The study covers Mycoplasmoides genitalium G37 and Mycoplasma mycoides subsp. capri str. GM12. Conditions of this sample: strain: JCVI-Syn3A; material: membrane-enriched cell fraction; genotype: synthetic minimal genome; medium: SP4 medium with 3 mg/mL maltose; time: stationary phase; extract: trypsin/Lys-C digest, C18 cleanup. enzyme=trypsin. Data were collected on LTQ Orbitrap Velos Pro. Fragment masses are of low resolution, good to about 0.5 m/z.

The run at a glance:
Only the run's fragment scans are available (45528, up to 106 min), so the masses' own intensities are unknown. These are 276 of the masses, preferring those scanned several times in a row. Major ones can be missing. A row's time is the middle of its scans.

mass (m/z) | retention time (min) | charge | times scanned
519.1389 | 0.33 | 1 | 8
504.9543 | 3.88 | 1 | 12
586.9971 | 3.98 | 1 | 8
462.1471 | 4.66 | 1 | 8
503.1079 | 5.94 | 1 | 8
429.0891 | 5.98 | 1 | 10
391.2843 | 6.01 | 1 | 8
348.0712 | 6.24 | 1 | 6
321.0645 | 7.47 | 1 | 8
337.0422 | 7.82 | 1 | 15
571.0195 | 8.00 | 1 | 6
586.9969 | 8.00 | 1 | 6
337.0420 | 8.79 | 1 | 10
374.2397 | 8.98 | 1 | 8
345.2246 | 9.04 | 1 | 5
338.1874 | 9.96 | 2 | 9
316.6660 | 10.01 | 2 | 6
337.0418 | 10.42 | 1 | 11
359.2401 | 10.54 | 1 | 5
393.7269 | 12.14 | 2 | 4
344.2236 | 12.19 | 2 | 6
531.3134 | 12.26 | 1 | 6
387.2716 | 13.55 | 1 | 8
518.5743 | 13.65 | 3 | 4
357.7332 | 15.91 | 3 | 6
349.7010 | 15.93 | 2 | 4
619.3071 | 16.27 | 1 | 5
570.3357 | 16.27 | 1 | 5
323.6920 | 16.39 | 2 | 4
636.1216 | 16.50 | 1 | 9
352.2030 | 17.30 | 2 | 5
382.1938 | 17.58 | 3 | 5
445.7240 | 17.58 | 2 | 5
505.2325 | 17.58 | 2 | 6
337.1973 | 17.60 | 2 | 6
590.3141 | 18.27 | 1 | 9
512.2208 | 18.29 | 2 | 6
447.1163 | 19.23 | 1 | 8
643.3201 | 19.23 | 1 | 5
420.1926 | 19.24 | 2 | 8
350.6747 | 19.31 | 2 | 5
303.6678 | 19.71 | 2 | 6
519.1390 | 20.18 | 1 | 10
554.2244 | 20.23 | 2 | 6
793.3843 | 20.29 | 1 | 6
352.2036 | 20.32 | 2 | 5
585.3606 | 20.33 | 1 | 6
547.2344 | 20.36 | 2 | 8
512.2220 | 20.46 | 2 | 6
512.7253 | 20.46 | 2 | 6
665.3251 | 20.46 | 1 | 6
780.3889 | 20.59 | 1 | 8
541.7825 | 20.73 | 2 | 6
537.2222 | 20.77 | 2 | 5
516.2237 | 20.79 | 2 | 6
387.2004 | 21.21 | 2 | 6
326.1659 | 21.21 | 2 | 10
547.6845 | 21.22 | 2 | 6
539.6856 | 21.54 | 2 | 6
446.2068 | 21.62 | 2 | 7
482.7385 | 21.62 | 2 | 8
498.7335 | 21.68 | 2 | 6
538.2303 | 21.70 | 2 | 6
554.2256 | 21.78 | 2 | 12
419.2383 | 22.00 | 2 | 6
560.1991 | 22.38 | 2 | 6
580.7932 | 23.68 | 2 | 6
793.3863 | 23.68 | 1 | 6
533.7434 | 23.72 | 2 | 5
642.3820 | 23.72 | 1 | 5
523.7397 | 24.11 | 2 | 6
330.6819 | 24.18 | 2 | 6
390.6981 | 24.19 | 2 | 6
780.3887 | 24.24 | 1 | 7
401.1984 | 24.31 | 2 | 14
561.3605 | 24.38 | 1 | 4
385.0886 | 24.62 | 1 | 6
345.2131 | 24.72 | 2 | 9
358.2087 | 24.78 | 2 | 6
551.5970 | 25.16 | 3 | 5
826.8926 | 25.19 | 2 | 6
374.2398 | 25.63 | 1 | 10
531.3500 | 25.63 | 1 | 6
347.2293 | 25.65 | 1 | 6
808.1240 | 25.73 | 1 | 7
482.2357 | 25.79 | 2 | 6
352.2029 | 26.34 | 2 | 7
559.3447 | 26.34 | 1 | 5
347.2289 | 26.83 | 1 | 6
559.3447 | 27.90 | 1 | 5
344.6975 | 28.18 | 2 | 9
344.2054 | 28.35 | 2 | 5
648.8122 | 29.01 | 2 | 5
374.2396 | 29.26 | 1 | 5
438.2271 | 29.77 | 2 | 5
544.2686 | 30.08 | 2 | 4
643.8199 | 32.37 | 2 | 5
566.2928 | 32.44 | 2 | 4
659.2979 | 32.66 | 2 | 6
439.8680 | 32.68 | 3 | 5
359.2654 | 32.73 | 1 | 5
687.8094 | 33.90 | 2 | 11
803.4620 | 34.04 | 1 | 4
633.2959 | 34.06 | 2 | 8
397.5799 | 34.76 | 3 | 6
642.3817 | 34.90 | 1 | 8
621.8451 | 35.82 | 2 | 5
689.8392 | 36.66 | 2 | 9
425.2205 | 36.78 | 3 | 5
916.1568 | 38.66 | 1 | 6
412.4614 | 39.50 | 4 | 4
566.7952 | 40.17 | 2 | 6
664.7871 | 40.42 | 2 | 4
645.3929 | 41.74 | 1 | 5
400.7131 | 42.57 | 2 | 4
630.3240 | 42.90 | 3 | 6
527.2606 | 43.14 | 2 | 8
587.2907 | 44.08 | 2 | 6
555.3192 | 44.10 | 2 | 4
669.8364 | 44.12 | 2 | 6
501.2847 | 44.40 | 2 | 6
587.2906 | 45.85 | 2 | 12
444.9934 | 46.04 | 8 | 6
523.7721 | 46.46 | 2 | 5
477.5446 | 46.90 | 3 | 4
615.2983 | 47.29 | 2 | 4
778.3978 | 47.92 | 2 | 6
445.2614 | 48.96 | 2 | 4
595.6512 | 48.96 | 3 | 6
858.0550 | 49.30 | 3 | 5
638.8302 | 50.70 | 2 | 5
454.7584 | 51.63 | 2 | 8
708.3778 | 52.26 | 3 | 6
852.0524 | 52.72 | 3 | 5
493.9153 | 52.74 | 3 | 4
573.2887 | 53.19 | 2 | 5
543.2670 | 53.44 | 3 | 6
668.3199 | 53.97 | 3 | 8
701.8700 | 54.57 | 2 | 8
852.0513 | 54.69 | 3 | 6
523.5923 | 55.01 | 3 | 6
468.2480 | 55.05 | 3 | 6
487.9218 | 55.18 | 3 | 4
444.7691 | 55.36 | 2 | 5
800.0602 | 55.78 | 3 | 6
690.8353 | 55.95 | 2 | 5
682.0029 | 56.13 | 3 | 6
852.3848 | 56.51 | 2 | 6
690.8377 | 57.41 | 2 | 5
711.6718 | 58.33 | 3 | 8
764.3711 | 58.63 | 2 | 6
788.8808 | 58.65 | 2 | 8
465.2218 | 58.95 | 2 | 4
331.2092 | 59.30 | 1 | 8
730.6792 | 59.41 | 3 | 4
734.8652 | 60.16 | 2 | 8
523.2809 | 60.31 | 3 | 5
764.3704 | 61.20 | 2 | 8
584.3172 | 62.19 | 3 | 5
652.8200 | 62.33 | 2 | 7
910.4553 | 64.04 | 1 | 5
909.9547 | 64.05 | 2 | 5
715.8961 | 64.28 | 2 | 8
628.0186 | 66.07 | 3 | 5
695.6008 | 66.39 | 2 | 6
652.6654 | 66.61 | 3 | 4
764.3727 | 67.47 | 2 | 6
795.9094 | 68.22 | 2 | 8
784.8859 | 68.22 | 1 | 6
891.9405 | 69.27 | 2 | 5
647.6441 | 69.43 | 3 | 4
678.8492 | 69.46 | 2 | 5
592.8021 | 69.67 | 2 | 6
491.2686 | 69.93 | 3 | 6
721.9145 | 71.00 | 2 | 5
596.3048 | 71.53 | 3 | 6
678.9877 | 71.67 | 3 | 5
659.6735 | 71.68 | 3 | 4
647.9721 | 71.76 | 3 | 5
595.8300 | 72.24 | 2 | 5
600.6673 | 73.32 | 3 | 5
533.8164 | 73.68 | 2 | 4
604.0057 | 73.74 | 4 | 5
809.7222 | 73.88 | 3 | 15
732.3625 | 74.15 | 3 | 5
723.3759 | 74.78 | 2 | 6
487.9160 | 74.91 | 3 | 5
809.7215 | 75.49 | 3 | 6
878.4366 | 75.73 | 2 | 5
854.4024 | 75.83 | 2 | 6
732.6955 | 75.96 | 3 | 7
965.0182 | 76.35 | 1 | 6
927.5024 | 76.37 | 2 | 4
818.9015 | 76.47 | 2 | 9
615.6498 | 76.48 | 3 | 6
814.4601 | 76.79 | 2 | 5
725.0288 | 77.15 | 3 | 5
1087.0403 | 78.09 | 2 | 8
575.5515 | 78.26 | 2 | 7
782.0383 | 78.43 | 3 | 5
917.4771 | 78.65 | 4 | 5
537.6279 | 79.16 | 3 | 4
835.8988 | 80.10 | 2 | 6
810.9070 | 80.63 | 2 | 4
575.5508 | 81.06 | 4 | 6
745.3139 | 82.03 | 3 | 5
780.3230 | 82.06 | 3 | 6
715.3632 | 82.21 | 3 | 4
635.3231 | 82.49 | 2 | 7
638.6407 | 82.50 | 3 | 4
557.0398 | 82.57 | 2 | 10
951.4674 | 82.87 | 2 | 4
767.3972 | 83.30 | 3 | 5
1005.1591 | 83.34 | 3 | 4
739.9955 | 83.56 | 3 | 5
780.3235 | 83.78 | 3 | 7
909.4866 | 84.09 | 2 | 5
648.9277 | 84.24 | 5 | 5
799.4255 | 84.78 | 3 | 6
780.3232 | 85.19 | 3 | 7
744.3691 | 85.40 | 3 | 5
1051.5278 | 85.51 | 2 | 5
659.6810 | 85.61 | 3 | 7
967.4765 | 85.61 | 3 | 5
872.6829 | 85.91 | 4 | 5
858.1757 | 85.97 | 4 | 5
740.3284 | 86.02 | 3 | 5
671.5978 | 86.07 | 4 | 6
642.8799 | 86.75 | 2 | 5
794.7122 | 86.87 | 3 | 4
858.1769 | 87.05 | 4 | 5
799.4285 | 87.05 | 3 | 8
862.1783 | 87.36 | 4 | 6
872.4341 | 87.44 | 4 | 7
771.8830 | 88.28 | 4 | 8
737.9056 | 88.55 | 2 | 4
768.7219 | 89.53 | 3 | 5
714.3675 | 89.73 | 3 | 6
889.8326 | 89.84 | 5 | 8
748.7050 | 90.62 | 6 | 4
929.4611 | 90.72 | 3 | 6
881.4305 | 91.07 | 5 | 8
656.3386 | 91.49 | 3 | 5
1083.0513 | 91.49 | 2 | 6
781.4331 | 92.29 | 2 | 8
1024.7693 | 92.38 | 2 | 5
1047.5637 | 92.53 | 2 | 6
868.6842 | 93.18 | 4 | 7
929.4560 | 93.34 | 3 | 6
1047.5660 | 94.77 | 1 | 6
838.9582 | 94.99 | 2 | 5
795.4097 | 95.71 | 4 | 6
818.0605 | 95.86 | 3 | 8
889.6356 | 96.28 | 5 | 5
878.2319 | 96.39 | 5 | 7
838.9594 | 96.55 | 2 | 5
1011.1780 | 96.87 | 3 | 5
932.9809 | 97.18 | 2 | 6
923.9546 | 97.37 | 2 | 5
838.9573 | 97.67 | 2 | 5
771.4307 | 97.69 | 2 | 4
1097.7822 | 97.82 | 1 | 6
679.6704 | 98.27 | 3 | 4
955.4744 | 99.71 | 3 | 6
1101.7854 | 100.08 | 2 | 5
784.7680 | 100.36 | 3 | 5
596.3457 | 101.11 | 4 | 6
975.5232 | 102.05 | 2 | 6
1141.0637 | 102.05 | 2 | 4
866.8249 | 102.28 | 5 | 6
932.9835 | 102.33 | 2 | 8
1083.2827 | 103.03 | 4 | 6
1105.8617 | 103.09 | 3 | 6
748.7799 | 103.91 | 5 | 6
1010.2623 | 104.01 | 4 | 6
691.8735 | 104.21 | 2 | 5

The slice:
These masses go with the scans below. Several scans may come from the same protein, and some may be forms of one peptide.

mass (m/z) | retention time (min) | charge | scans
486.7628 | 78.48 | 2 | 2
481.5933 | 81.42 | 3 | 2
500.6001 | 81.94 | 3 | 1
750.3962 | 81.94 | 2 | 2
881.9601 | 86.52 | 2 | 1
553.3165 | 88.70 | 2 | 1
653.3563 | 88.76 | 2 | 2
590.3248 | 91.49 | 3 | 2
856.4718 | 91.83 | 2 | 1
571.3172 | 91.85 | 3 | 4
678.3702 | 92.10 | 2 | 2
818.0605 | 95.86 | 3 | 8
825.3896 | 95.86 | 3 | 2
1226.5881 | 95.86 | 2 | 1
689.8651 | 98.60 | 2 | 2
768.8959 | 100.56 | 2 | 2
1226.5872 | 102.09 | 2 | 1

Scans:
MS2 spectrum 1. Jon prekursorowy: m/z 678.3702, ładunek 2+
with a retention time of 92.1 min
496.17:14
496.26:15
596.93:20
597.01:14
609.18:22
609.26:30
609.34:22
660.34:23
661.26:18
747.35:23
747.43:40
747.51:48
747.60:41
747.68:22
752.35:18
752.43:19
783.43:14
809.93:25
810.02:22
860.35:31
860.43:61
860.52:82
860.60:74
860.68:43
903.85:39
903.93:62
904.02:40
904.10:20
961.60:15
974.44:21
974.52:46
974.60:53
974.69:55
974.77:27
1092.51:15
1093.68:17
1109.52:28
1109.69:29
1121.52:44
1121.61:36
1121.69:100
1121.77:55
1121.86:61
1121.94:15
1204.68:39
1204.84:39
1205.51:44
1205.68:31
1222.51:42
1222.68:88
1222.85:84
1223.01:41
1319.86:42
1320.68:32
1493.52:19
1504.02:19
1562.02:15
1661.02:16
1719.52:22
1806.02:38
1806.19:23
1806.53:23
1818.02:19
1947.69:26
What each peak is: 496.26 = y4 | 609.26 = y5 | 747.51 = b7 | 860.52 = b8 | 974.69 = b9 | 1093.68 = a10 | 1121.69 = b10 | 1204.68 = b11-H2O | 1222.68 = b11
First choice: VIGHLNILNFTD
Confidence in the match: fair

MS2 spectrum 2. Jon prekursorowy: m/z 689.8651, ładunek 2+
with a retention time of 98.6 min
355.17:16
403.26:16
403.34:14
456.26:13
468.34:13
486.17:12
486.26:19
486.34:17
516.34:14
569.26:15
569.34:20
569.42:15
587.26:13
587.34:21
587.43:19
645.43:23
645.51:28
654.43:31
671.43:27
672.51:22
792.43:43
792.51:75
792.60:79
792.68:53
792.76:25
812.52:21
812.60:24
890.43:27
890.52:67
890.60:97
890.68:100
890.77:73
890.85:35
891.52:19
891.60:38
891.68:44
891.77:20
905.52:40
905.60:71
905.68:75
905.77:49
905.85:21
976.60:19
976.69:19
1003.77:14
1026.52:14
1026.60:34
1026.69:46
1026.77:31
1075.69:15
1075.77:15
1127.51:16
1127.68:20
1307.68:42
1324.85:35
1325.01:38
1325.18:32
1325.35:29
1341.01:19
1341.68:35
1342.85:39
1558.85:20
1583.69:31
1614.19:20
What each peak is: 403.26 = y3 | 456.26 = b5-H2O | 516.34 = y4 | 569.34 = b6-H2O | 587.34 = b6 | 645.51 = y5 | 792.60 = y6 | 905.68 = y7 | 976.60 = b9 | 1075.69 = b10
First choice: GTDSLIFEIVER
Confidence in the match: good

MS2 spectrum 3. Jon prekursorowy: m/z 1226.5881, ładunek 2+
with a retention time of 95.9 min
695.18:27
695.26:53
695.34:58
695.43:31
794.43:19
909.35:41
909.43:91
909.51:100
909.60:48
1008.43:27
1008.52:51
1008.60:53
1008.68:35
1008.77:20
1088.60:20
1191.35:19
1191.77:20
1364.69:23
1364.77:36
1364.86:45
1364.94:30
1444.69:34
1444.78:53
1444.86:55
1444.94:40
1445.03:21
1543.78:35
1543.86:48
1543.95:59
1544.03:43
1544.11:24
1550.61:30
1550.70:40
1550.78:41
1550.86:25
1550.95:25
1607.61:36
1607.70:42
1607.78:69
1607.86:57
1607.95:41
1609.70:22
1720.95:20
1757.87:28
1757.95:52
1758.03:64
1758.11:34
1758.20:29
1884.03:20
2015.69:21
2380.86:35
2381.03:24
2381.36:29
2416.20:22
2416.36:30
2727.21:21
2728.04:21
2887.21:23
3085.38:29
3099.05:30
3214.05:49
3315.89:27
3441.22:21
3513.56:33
What each peak is: 695.34 = y6 | 794.43 = y7 | 909.51 = y8 | 1008.60 = y9 | 1088.60 = b11 | 1191.35 = y22^2 | 1364.86 = y12 | 1444.86 = b14 | 1543.95 = b15 | 1550.78 = y14 | 1607.78 = y15 | 1720.95 = y16 | 1758.03 = b17 | 1884.03 = y17 | 2381.36 = y22
First choice: AAAIIEYLGGEENIVDVDSC(cam)ASR
Confidence in the match: good

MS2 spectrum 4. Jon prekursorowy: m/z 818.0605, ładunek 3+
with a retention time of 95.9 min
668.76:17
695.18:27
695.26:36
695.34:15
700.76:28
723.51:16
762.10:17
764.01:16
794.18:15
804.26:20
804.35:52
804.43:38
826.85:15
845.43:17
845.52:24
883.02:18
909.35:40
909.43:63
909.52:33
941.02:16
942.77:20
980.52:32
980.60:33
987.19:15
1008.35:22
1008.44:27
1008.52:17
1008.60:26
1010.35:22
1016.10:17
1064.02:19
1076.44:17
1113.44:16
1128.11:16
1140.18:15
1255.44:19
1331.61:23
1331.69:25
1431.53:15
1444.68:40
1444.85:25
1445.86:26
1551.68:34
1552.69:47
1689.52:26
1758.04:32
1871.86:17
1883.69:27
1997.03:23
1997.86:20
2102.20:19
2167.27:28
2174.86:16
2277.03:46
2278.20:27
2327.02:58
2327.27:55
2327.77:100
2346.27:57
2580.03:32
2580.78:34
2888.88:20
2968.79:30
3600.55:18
Same neutral mass as scan 3, in a different charge state and at about the same time. The peaks in common include scan 3's b14, b17, y6, y7, y8, y9 and y17.
What each peak is: 695.26 = y6 | 794.18 = y7 | 804.35 = y15^2 | 845.52 = b8 | 909.43 = y8 | 942.77 = y17^2 | 980.60 = b19^2 | 1008.44 = y9 | 1331.69 = b13 | 1444.68 = b14 | 1758.04 = b17 | 1883.69 = y17
First choice: AAAIIEYLGGEENIVDVDSC(cam)ASR
Confidence in the match: good

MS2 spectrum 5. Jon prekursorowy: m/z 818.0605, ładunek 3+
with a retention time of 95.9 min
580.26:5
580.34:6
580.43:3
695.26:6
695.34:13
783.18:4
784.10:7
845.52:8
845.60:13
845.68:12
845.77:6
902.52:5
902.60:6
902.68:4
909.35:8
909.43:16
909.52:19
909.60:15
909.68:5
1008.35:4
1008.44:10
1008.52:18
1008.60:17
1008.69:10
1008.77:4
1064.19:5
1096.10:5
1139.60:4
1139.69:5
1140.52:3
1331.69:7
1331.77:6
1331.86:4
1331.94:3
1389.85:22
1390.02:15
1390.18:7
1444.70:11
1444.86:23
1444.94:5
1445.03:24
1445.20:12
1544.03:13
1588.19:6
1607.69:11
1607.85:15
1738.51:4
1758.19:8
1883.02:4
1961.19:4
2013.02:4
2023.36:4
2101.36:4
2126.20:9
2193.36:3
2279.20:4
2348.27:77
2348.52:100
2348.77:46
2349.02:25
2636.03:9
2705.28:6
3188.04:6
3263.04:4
Same precursor as scan 4 and at about the same time. Shared peaks include scan 4's b8, b13, b14, b17, y6, y8 and y9.
What each peak is: 580.34 = y5 | 695.34 = y6 | 845.60 = b8 | 902.60 = b9 | 909.52 = y8 | 1008.52 = y9 | 1096.10 = b21^2 | 1139.69 = b22^2 | 1331.69 = b13 | 1445.03 = b14 | 1544.03 = b15 | 1607.85 = y15 | 1758.19 = b17 | 2013.02 = y18 | 2126.20 = y19
First choice: AAAIIEYLGGEENIVDVDSC(cam)ASR
Confidence in the match: good

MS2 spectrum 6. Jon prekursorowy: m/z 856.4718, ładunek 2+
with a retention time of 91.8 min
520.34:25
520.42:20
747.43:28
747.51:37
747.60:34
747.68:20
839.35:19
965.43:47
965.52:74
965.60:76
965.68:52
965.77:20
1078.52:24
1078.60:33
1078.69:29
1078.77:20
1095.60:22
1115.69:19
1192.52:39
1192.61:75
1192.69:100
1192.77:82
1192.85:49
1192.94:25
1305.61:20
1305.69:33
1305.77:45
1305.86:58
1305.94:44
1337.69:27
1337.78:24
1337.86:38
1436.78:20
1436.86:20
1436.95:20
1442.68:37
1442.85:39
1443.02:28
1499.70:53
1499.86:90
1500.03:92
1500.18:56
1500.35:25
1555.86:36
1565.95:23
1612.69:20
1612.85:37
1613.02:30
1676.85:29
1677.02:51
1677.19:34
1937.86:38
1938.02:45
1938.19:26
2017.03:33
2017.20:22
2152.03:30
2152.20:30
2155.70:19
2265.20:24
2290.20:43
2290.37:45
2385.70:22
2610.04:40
What each peak is: 520.34 = b5 | 747.51 = b7 | 965.60 = y8 | 1078.60 = y9 | 1192.69 = y10 | 1305.86 = y11 | 1337.86 = b12 | 1436.95 = b13 | 1442.85 = y12 | 1500.03 = y13 | 1565.95 = b14 | 1612.85 = y14
First choice: VIGHLNILNFTDVEK
Confidence in the match: firm

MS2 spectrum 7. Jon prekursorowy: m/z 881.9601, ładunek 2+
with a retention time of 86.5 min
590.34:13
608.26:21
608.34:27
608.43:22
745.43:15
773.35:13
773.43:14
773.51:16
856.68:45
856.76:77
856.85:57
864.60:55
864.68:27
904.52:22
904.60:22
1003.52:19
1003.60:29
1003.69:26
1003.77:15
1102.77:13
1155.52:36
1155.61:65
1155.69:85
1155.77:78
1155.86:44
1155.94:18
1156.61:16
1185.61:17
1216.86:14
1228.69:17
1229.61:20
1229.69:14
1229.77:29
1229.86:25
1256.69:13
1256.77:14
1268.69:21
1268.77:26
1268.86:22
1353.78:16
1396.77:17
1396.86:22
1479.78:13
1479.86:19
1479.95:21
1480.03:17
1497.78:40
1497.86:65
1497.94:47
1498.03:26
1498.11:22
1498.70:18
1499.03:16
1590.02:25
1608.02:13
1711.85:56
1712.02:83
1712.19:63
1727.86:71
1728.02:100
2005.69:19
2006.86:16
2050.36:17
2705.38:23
What each peak is: 590.34 = b5-H2O | 608.34 = b5 | 773.51 = y7 | 1155.69 = y11 | 1268.77 = y12 | 1353.78 = b12-H2O | 1396.86 = y13 | 1479.95 = y14-H2O | 1497.86 = y14 | 1608.02 = y15-H2O
First choice: HQTQLPTAISFFSGTK
Confidence in the match: good

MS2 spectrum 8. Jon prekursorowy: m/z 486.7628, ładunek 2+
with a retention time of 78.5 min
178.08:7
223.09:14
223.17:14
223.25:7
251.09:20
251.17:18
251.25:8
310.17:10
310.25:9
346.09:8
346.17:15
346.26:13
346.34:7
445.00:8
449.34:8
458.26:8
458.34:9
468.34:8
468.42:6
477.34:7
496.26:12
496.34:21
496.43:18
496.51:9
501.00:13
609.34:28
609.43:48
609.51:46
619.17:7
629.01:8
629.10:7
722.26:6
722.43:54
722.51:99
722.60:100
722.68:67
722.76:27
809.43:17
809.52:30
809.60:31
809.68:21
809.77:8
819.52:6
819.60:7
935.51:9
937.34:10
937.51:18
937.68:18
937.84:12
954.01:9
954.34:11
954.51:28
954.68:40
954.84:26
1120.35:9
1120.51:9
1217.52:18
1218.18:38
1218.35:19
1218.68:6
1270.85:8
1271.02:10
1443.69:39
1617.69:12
What each peak is: 223.09 = a2 | 251.09 = b2 | 310.17 = y2 | 346.17 = b3-H2O | 449.34 = a4 | 477.34 = b4 | 496.34 = y3 | 609.43 = y4 | 722.60 = y5 | 809.60 = y6
First choice: YSLLWYK
Confidence in the match: good

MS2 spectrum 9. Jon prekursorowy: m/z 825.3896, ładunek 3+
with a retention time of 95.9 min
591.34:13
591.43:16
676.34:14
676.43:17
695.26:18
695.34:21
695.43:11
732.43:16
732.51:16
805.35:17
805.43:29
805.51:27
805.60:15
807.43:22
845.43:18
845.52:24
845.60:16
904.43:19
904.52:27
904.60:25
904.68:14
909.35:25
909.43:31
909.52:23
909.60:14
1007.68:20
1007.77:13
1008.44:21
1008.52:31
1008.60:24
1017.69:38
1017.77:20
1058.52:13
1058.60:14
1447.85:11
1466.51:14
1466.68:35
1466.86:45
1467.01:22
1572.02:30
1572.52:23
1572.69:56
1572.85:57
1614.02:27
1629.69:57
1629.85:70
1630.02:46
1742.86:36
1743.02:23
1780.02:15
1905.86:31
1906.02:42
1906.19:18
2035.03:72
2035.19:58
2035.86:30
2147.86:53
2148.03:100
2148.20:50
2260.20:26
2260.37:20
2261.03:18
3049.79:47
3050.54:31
What each peak is: 695.34 = y6 | 732.51 = b7 | 845.52 = b8 | 909.43 = y8 | 1008.52 = y9 | 1017.69 = y18^2 | 1466.86 = b14 | 1572.85 = y14 | 1629.85 = y15 | 1742.86 = y16 | 1780.02 = b17 | 1906.02 = y17 | 2035.03 = y18 | 2148.03 = y19
First choice: AAAIIEYLGGEENIVDVDSC(cam)ASR and a sodium ion in place of a proton (+21.982 Da), position not fixed by the fragments
Confidence in the match: tentative

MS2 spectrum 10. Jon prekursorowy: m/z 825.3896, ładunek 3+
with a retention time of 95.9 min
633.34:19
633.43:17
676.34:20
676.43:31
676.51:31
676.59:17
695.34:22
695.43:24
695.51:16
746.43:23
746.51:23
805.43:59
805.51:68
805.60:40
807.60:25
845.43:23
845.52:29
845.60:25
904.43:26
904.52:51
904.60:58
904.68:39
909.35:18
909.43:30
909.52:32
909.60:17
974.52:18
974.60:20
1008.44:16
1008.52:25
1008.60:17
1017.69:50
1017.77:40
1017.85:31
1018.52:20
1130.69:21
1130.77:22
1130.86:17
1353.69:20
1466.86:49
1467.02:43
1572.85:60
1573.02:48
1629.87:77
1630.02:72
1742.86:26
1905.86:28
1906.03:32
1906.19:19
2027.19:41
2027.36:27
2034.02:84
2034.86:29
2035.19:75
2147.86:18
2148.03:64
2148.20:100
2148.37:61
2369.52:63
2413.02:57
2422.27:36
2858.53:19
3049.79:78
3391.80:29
Relative to scan 3, this peptide measures about 21.99 Da heavier. Shared peaks include that scan's y6, y8 and y9. Moved by the same mass: that scan's b14 to 1466.86, y14 to 1572.85, y15 to 1629.87, y16 to 1742.86, y17 to 1906.03.
What each peak is: 695.43 = y6 | 845.52 = b8 | 909.52 = y8 | 1008.52 = y9 | 1017.85 = y18^2 | 1353.69 = b13 | 1466.86 = b14 | 1572.85 = y14 | 1629.87 = y15 | 1742.86 = y16 | 1906.03 = y17 | 2148.20 = y19
First choice: AAAIIEYLGGEENIVDVDSC(cam)ASR with a sodium ion in place of a proton (+21.982 Da); the site is not settled
Confidence in the match: good

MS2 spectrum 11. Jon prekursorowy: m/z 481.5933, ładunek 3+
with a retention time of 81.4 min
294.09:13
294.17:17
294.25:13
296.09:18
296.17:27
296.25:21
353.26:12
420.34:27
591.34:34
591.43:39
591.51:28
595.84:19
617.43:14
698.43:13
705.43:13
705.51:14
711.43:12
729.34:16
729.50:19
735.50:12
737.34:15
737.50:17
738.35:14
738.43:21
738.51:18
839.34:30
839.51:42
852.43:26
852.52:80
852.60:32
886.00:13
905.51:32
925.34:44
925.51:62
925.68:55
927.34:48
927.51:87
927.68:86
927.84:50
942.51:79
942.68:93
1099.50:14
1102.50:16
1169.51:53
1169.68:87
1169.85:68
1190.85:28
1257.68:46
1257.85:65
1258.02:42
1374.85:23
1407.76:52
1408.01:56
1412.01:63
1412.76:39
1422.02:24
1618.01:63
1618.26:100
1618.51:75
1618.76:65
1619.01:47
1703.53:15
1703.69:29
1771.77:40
What each peak is: no assignments
First choice: not identified

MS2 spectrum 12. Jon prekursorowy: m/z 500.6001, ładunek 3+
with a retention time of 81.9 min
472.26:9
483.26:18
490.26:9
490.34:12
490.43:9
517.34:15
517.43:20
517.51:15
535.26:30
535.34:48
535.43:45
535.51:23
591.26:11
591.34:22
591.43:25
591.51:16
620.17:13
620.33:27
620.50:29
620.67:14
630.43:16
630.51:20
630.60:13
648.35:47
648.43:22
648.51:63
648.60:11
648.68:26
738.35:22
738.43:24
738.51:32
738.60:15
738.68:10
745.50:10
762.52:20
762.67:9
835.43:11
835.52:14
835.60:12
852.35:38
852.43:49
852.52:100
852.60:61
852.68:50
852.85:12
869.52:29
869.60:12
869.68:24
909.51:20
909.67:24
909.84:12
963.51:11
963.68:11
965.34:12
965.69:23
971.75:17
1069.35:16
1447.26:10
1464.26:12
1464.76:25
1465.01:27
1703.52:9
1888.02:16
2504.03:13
What each peak is: 472.26 = y4-H2O | 483.26 = y8^2 | 490.34 = y4 | 517.43 = b5-H2O | 535.34 = b5 | 591.43 = y5 | 630.51 = b6-H2O | 648.51 = b6 | 738.51 = y6 | 762.52 = b7 | 835.52 = y7-NH3 | 852.52 = y7 | 909.67 = b8 | 965.69 = y8
First choice: GHLNILNFTDVEK
Confidence in the match: good

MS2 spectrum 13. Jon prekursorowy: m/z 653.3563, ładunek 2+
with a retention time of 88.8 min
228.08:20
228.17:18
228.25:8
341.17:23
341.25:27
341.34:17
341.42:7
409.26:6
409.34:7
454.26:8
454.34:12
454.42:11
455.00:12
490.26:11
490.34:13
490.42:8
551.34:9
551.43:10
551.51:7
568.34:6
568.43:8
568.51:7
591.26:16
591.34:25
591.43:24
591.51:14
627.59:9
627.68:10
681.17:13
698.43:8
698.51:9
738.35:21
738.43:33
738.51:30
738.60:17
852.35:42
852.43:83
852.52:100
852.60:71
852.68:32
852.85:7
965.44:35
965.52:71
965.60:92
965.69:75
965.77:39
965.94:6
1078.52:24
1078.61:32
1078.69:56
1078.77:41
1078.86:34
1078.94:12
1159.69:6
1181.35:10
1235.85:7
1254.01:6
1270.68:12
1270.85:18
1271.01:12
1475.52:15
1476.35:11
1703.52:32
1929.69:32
Relative to scan 12, the neutral mass is about 194.08 Da lighter. Recurring here: that scan's y4, y5, y6, y7 and y8. Shifted by that mass: scan 12's b5 to 341.25 (b3 here), b6 to 454.34 (b4 here), b7 to 568.43 (b5 here).
What each peak is: 228.08 = b2 | 341.25 = b3 | 454.34 = b4 | 490.34 = y4 | 551.43 = b5-NH3 | 568.43 = b5 | 591.34 = y5 | 698.51 = b6-NH3 | 738.43 = y6 | 852.52 = y7 | 965.60 = y8 | 1078.69 = y9 | 1159.69 = b10
First choice: LNILNFTDVEK
Confidence in the match: firm

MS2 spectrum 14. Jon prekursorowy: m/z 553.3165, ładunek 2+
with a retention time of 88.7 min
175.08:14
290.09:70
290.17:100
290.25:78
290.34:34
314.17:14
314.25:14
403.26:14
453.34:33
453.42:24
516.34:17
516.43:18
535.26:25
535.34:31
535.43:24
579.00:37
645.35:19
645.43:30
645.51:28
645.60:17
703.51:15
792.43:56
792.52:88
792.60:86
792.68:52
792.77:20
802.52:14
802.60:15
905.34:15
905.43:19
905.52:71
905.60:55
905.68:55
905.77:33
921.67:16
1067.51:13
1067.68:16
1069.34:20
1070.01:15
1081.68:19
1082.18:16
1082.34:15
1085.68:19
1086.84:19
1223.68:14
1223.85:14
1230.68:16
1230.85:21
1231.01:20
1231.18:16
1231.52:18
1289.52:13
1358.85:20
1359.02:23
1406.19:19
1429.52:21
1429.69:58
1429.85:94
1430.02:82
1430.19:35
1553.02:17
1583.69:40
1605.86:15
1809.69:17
Against scan 2, this peptide measures about 273.10 Da lighter. Recurring here: scan 2's y3, y4, y5, y6 and y7. Moved by the same mass: that scan's b6 to 314.17 (b3 here), b9 to 703.51 (b6 here), b10 to 802.60 (b7 here).
What each peak is: 175.08 = y1 | 314.17 = b3 | 403.26 = y3 | 453.34 = y7^2 | 516.43 = y4 | 645.43 = y5 | 703.51 = b6 | 792.52 = y6 | 802.60 = b7 | 905.52 = y7
First choice: SLIFEIVER
Confidence in the match: good

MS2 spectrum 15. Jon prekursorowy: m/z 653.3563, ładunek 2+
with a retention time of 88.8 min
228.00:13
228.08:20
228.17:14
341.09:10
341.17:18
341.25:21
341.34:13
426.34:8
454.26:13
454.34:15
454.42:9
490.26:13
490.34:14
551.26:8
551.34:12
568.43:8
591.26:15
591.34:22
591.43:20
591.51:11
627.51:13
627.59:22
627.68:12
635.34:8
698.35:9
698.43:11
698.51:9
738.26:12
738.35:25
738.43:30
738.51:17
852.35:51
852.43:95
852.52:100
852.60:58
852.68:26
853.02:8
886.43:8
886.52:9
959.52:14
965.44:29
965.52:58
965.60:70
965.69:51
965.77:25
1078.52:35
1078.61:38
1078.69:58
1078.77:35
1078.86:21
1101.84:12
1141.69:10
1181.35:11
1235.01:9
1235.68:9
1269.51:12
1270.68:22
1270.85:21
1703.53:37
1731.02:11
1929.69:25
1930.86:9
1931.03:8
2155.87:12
Same precursor as scan 13 and at about the same time. The peaks in common include that scan's b4, b5, y4, y5, y6, y7, y8 and y9.
What each peak is: 228.08 = b2 | 341.25 = b3 | 426.34 = a4 | 454.34 = b4 | 490.34 = y4 | 551.34 = b5-NH3 | 568.43 = b5 | 591.34 = y5 | 698.43 = b6-NH3 | 738.43 = y6 | 852.52 = y7 | 965.60 = y8 | 1078.69 = y9 | 1141.69 = b10-H2O
First choice: LNILNFTDVEK
Confidence in the match: firm

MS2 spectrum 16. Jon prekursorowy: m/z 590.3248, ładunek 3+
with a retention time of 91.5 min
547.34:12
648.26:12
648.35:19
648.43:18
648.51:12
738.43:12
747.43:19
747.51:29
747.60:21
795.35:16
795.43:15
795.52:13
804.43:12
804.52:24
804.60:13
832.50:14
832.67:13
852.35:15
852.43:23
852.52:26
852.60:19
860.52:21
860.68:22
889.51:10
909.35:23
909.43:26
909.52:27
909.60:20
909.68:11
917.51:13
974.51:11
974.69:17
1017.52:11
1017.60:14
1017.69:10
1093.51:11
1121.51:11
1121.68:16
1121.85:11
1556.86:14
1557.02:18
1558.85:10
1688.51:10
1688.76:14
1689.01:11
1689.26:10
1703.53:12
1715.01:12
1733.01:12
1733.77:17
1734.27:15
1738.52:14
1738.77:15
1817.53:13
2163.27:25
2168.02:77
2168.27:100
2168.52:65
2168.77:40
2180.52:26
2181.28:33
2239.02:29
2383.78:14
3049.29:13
What each peak is: 547.34 = y4 | 648.35 = y5 | 738.43 = b13-H2O^2 | 747.43 = b7 or b13^2 | 795.35 = y6 | 860.68 = b8 | 909.52 = y7 | 974.69 = b9 | 1121.68 = b10 | 1557.02 = y13
First choice: VIGHLNILNFTD(cam)VEK
Confidence in the match: speculative
Also possible: VIGHLNILNFTDVE(cam)K (speculative)
The fragments leave the site open.

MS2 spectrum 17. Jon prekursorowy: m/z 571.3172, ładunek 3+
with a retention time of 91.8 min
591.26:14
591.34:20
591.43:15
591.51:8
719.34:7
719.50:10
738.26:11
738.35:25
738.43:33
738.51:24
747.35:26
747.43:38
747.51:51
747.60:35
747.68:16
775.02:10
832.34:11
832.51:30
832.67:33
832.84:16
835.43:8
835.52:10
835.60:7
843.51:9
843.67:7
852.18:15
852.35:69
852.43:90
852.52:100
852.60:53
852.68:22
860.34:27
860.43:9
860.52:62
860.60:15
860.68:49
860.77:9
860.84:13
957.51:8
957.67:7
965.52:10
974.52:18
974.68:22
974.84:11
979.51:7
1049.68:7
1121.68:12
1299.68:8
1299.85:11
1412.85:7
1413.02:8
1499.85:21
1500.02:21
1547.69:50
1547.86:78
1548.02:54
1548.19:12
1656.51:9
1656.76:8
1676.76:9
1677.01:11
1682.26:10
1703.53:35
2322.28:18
Same neutral mass as scan 6, at another charge and at about the same time. The peaks in common include scan 6's b7, y8 and y13.
What each peak is: 591.34 = y5 | 719.34 = b13^2 | 738.43 = y6 | 747.51 = b7 | 835.52 = y7-NH3 | 843.67 = b8-NH3 | 852.52 = y7 | 860.52 = b8 | 957.67 = b9-NH3 | 965.52 = y8 | 974.68 = b9 | 1121.68 = b10 | 1500.02 = y13 | 1547.86 = b14-H2O
First choice: VIGHLNILNFTDVEK
Confidence in the match: good

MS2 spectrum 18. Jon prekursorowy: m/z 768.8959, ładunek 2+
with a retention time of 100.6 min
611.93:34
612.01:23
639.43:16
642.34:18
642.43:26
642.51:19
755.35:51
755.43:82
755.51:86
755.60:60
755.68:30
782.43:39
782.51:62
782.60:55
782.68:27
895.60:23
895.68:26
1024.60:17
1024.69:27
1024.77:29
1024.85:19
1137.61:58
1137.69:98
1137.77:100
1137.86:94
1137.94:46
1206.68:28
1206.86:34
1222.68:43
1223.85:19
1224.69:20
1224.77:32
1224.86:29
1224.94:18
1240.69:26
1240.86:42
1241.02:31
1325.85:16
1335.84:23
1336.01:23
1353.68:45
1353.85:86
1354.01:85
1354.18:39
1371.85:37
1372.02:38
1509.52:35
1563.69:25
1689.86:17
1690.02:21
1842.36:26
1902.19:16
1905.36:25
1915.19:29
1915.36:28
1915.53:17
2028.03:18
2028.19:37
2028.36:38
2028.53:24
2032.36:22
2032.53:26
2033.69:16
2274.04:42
What each peak is: 642.43 = b5 | 755.51 = b6 | 782.51 = y7 | 895.68 = y8 | 1024.77 = b9 | 1137.77 = b10 | 1206.68 = b11-H2O | 1224.77 = b11 | 1353.85 = b12-H2O | 1372.02 = b12
First choice: FHQTQLPTAISFF
Confidence in the match: good

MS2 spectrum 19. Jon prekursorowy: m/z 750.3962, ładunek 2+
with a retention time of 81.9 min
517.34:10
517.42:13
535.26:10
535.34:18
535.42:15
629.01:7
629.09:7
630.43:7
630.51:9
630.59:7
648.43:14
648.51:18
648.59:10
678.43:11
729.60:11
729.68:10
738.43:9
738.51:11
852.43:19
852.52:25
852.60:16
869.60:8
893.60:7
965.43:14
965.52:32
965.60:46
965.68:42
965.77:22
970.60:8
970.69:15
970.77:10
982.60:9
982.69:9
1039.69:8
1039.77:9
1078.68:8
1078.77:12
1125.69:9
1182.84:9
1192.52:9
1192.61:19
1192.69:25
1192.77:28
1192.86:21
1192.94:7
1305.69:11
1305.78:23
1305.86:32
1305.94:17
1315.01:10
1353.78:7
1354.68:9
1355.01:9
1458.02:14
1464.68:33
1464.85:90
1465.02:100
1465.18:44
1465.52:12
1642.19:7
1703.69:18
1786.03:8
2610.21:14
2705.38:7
Same neutral mass as scan 12, at another charge and at about the same time. Recurring here: that scan's b5, b6, y6, y7 and y8.
What each peak is: 517.42 = b5-H2O | 535.34 = b5 | 630.51 = b6-H2O | 648.51 = b6 | 738.51 = y6 | 852.52 = y7 | 965.60 = y8 | 982.60 = a9 | 1078.77 = y9 | 1125.69 = b10 | 1192.77 = y10 | 1305.86 = y11 | 1353.78 = b12
First choice: GHLNILNFTDVEK
Confidence in the match: good

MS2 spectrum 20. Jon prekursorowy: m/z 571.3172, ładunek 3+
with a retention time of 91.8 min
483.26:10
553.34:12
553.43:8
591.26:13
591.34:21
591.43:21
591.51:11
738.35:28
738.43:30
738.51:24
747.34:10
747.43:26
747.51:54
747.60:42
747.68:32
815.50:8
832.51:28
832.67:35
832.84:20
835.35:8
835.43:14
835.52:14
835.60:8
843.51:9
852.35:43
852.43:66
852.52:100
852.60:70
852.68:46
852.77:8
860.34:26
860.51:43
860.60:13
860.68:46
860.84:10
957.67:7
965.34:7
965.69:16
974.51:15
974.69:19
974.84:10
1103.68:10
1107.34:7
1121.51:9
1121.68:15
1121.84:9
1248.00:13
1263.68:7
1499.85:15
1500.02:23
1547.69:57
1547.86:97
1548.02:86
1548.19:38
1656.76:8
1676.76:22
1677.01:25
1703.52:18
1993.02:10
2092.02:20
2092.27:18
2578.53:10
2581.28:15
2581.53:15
The same precursor as scan 17 and at about the same time. The peaks in common include that scan's b8, b9, b10, y5, y6, y7, y8 and y13.
What each peak is: 483.26 = y8^2 | 591.43 = y5 | 738.43 = y6 | 747.51 = b7 | 835.52 = y7-NH3 | 852.52 = y7 | 860.68 = b8 | 957.67 = b9-NH3 | 965.69 = y8 | 974.69 = b9 | 1103.68 = b10-H2O | 1121.68 = b10 | 1500.02 = y13 | 1547.86 = b14-H2O
First choice: VIGHLNILNFTDVEK
Confidence in the match: good

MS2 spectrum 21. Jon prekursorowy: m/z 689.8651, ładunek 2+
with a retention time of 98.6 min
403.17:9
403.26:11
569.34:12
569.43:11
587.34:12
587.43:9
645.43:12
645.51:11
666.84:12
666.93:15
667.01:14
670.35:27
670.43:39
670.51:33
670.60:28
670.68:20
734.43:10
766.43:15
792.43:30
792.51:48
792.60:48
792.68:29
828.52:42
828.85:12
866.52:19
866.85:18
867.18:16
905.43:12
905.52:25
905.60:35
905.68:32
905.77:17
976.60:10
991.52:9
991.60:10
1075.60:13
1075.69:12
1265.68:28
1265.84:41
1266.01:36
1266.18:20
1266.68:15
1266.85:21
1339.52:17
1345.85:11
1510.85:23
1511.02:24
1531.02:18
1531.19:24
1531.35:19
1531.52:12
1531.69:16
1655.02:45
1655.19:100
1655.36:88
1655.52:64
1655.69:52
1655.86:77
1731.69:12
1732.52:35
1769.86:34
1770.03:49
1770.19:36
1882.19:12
The same precursor as scan 2 and at about the same time. Shared peaks include that scan's b6, b9, b10, y3, y5, y6 and y7.
What each peak is: 403.26 = y3 | 569.34 = b6-H2O | 587.34 = b6 | 645.43 = y5 | 734.43 = b7 | 792.51 = y6 | 905.60 = y7 | 976.60 = b9 | 1075.60 = b10
First choice: GTDSLIFEIVER
Confidence in the match: tentative

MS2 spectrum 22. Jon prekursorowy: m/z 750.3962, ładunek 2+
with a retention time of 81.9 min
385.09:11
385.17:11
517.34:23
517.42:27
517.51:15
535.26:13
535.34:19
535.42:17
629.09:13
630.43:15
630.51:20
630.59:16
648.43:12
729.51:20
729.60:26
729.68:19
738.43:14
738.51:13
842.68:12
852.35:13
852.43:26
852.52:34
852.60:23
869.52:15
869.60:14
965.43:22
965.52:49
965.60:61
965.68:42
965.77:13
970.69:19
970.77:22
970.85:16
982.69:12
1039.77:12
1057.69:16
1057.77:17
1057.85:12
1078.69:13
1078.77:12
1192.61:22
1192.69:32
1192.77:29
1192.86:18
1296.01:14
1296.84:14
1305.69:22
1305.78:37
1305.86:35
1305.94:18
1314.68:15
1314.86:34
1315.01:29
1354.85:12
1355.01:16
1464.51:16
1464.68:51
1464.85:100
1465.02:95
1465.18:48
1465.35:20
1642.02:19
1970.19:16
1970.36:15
Same precursor as scan 19 and at about the same time. The peaks in common include scan 19's b5, b6, y6, y7, y8, y9, y10 and y11.
What each peak is: 517.42 = b5-H2O | 535.34 = b5 | 630.51 = b6-H2O | 648.43 = b6 | 738.43 = y6 | 852.52 = y7 | 965.60 = y8 | 1078.69 = y9 | 1192.69 = y10 | 1305.78 = y11
First choice: GHLNILNFTDVEK
Confidence in the match: good

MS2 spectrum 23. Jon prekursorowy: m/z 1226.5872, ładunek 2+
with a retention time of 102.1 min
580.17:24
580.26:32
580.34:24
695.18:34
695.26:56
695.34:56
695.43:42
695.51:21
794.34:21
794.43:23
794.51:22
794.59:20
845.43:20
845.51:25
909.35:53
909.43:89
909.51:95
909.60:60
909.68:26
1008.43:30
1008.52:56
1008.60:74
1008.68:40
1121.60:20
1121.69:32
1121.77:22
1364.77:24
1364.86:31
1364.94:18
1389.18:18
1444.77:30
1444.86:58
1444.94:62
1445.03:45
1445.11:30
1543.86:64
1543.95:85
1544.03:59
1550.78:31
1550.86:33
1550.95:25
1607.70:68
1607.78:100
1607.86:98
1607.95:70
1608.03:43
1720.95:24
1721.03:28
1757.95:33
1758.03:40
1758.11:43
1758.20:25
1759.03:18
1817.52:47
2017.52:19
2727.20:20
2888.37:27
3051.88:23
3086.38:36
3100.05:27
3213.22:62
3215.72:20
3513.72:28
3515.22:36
Same neutral mass as scan 4, in a different charge state, but 6 min later. The peaks in common include scan 4's b8, b14, b17, y6, y7, y8 and y9.
What each peak is: 580.26 = y5 | 695.34 = y6 | 794.43 = y7 | 845.51 = b8 | 909.51 = y8 | 1008.60 = y9 | 1121.69 = y10 | 1364.86 = y12 | 1444.94 = b14 | 1543.95 = b15 | 1550.86 = y14 | 1607.78 = y15 | 1721.03 = y16 | 1758.11 = b17
First choice: AAAIIEYLGGEENIVDVDSC(cam)ASR
Confidence in the match: good

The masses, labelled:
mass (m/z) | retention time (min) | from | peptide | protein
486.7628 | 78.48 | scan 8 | YSLLWYK | Phosphotransferase system, EIIC family protein (A0AAE2JTM0)
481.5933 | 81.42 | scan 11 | unlabelled | -
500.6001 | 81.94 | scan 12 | GHLNILNFTDVEK | Phosphotransferase system, EIIC family protein (A0AAE2JTM0)
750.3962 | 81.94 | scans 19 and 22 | GHLNILNFTDVEK | Phosphotransferase system, EIIC family protein (A0AAE2JTM0)
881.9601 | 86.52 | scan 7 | HQTQLPTAISFFSGTK | Phosphotransferase system, EIIC family protein (A0AAE2JTM0)
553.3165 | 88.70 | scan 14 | SLIFEIVER | Phosphotransferase system, EIIC family protein (A0AAE2JTM0)
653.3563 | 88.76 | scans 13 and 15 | LNILNFTDVEK | Phosphotransferase system, EIIC family protein (A0AAE2JTM0)
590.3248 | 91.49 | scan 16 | VIGHLNILNFTD(cam)VEK (only a guess) | Phosphotransferase system, EIIC family protein (A0AAE2JTM0), if the peptide is right
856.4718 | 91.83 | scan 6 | VIGHLNILNFTDVEK | Phosphotransferase system, EIIC family protein (A0AAE2JTM0)
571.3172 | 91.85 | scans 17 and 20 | VIGHLNILNFTDVEK | Phosphotransferase system, EIIC family protein (A0AAE2JTM0)
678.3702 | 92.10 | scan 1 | VIGHLNILNFTD (uncertain) | Phosphotransferase system, EIIC family protein (A0AAE2JTM0), if the peptide is right
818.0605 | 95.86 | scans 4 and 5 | AAAIIEYLGGEENIVDVDSC(cam)ASR | Phosphotransferase system, EIIC family protein (A0AAE2JTM0)
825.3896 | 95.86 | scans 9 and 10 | AAAIIEYLGGEENIVDVDSC(cam)ASR + a sodium ion in place of a proton (+21.982 Da) (site open) | Phosphotransferase system, EIIC family protein (A0AAE2JTM0)
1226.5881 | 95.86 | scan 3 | AAAIIEYLGGEENIVDVDSC(cam)ASR | Phosphotransferase system, EIIC family protein (A0AAE2JTM0)
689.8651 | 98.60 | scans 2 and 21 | GTDSLIFEIVER | Phosphotransferase system, EIIC family protein (A0AAE2JTM0)
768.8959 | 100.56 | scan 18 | FHQTQLPTAISFF | Phosphotransferase system, EIIC family protein (A0AAE2JTM0)
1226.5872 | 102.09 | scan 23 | AAAIIEYLGGEENIVDVDSC(cam)ASR | Phosphotransferase system, EIIC family protein (A0AAE2JTM0)

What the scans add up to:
- Scans 2, 3, 4, 5, 6, 7, 8, 10, 12, 13, 14, 15, 17, 18, 19, 20, 22 and 23: 9 peptides of Phosphotransferase system, EIIC family protein (TS59_0945, A0AAE2JTM0, Mycoplasma mycoides). These scans cover residues 128-134, 171-187, 228-239, 322-336 and 532-554 of its 676 residues. Scans 1, 9, 16 and 21 may belong here too.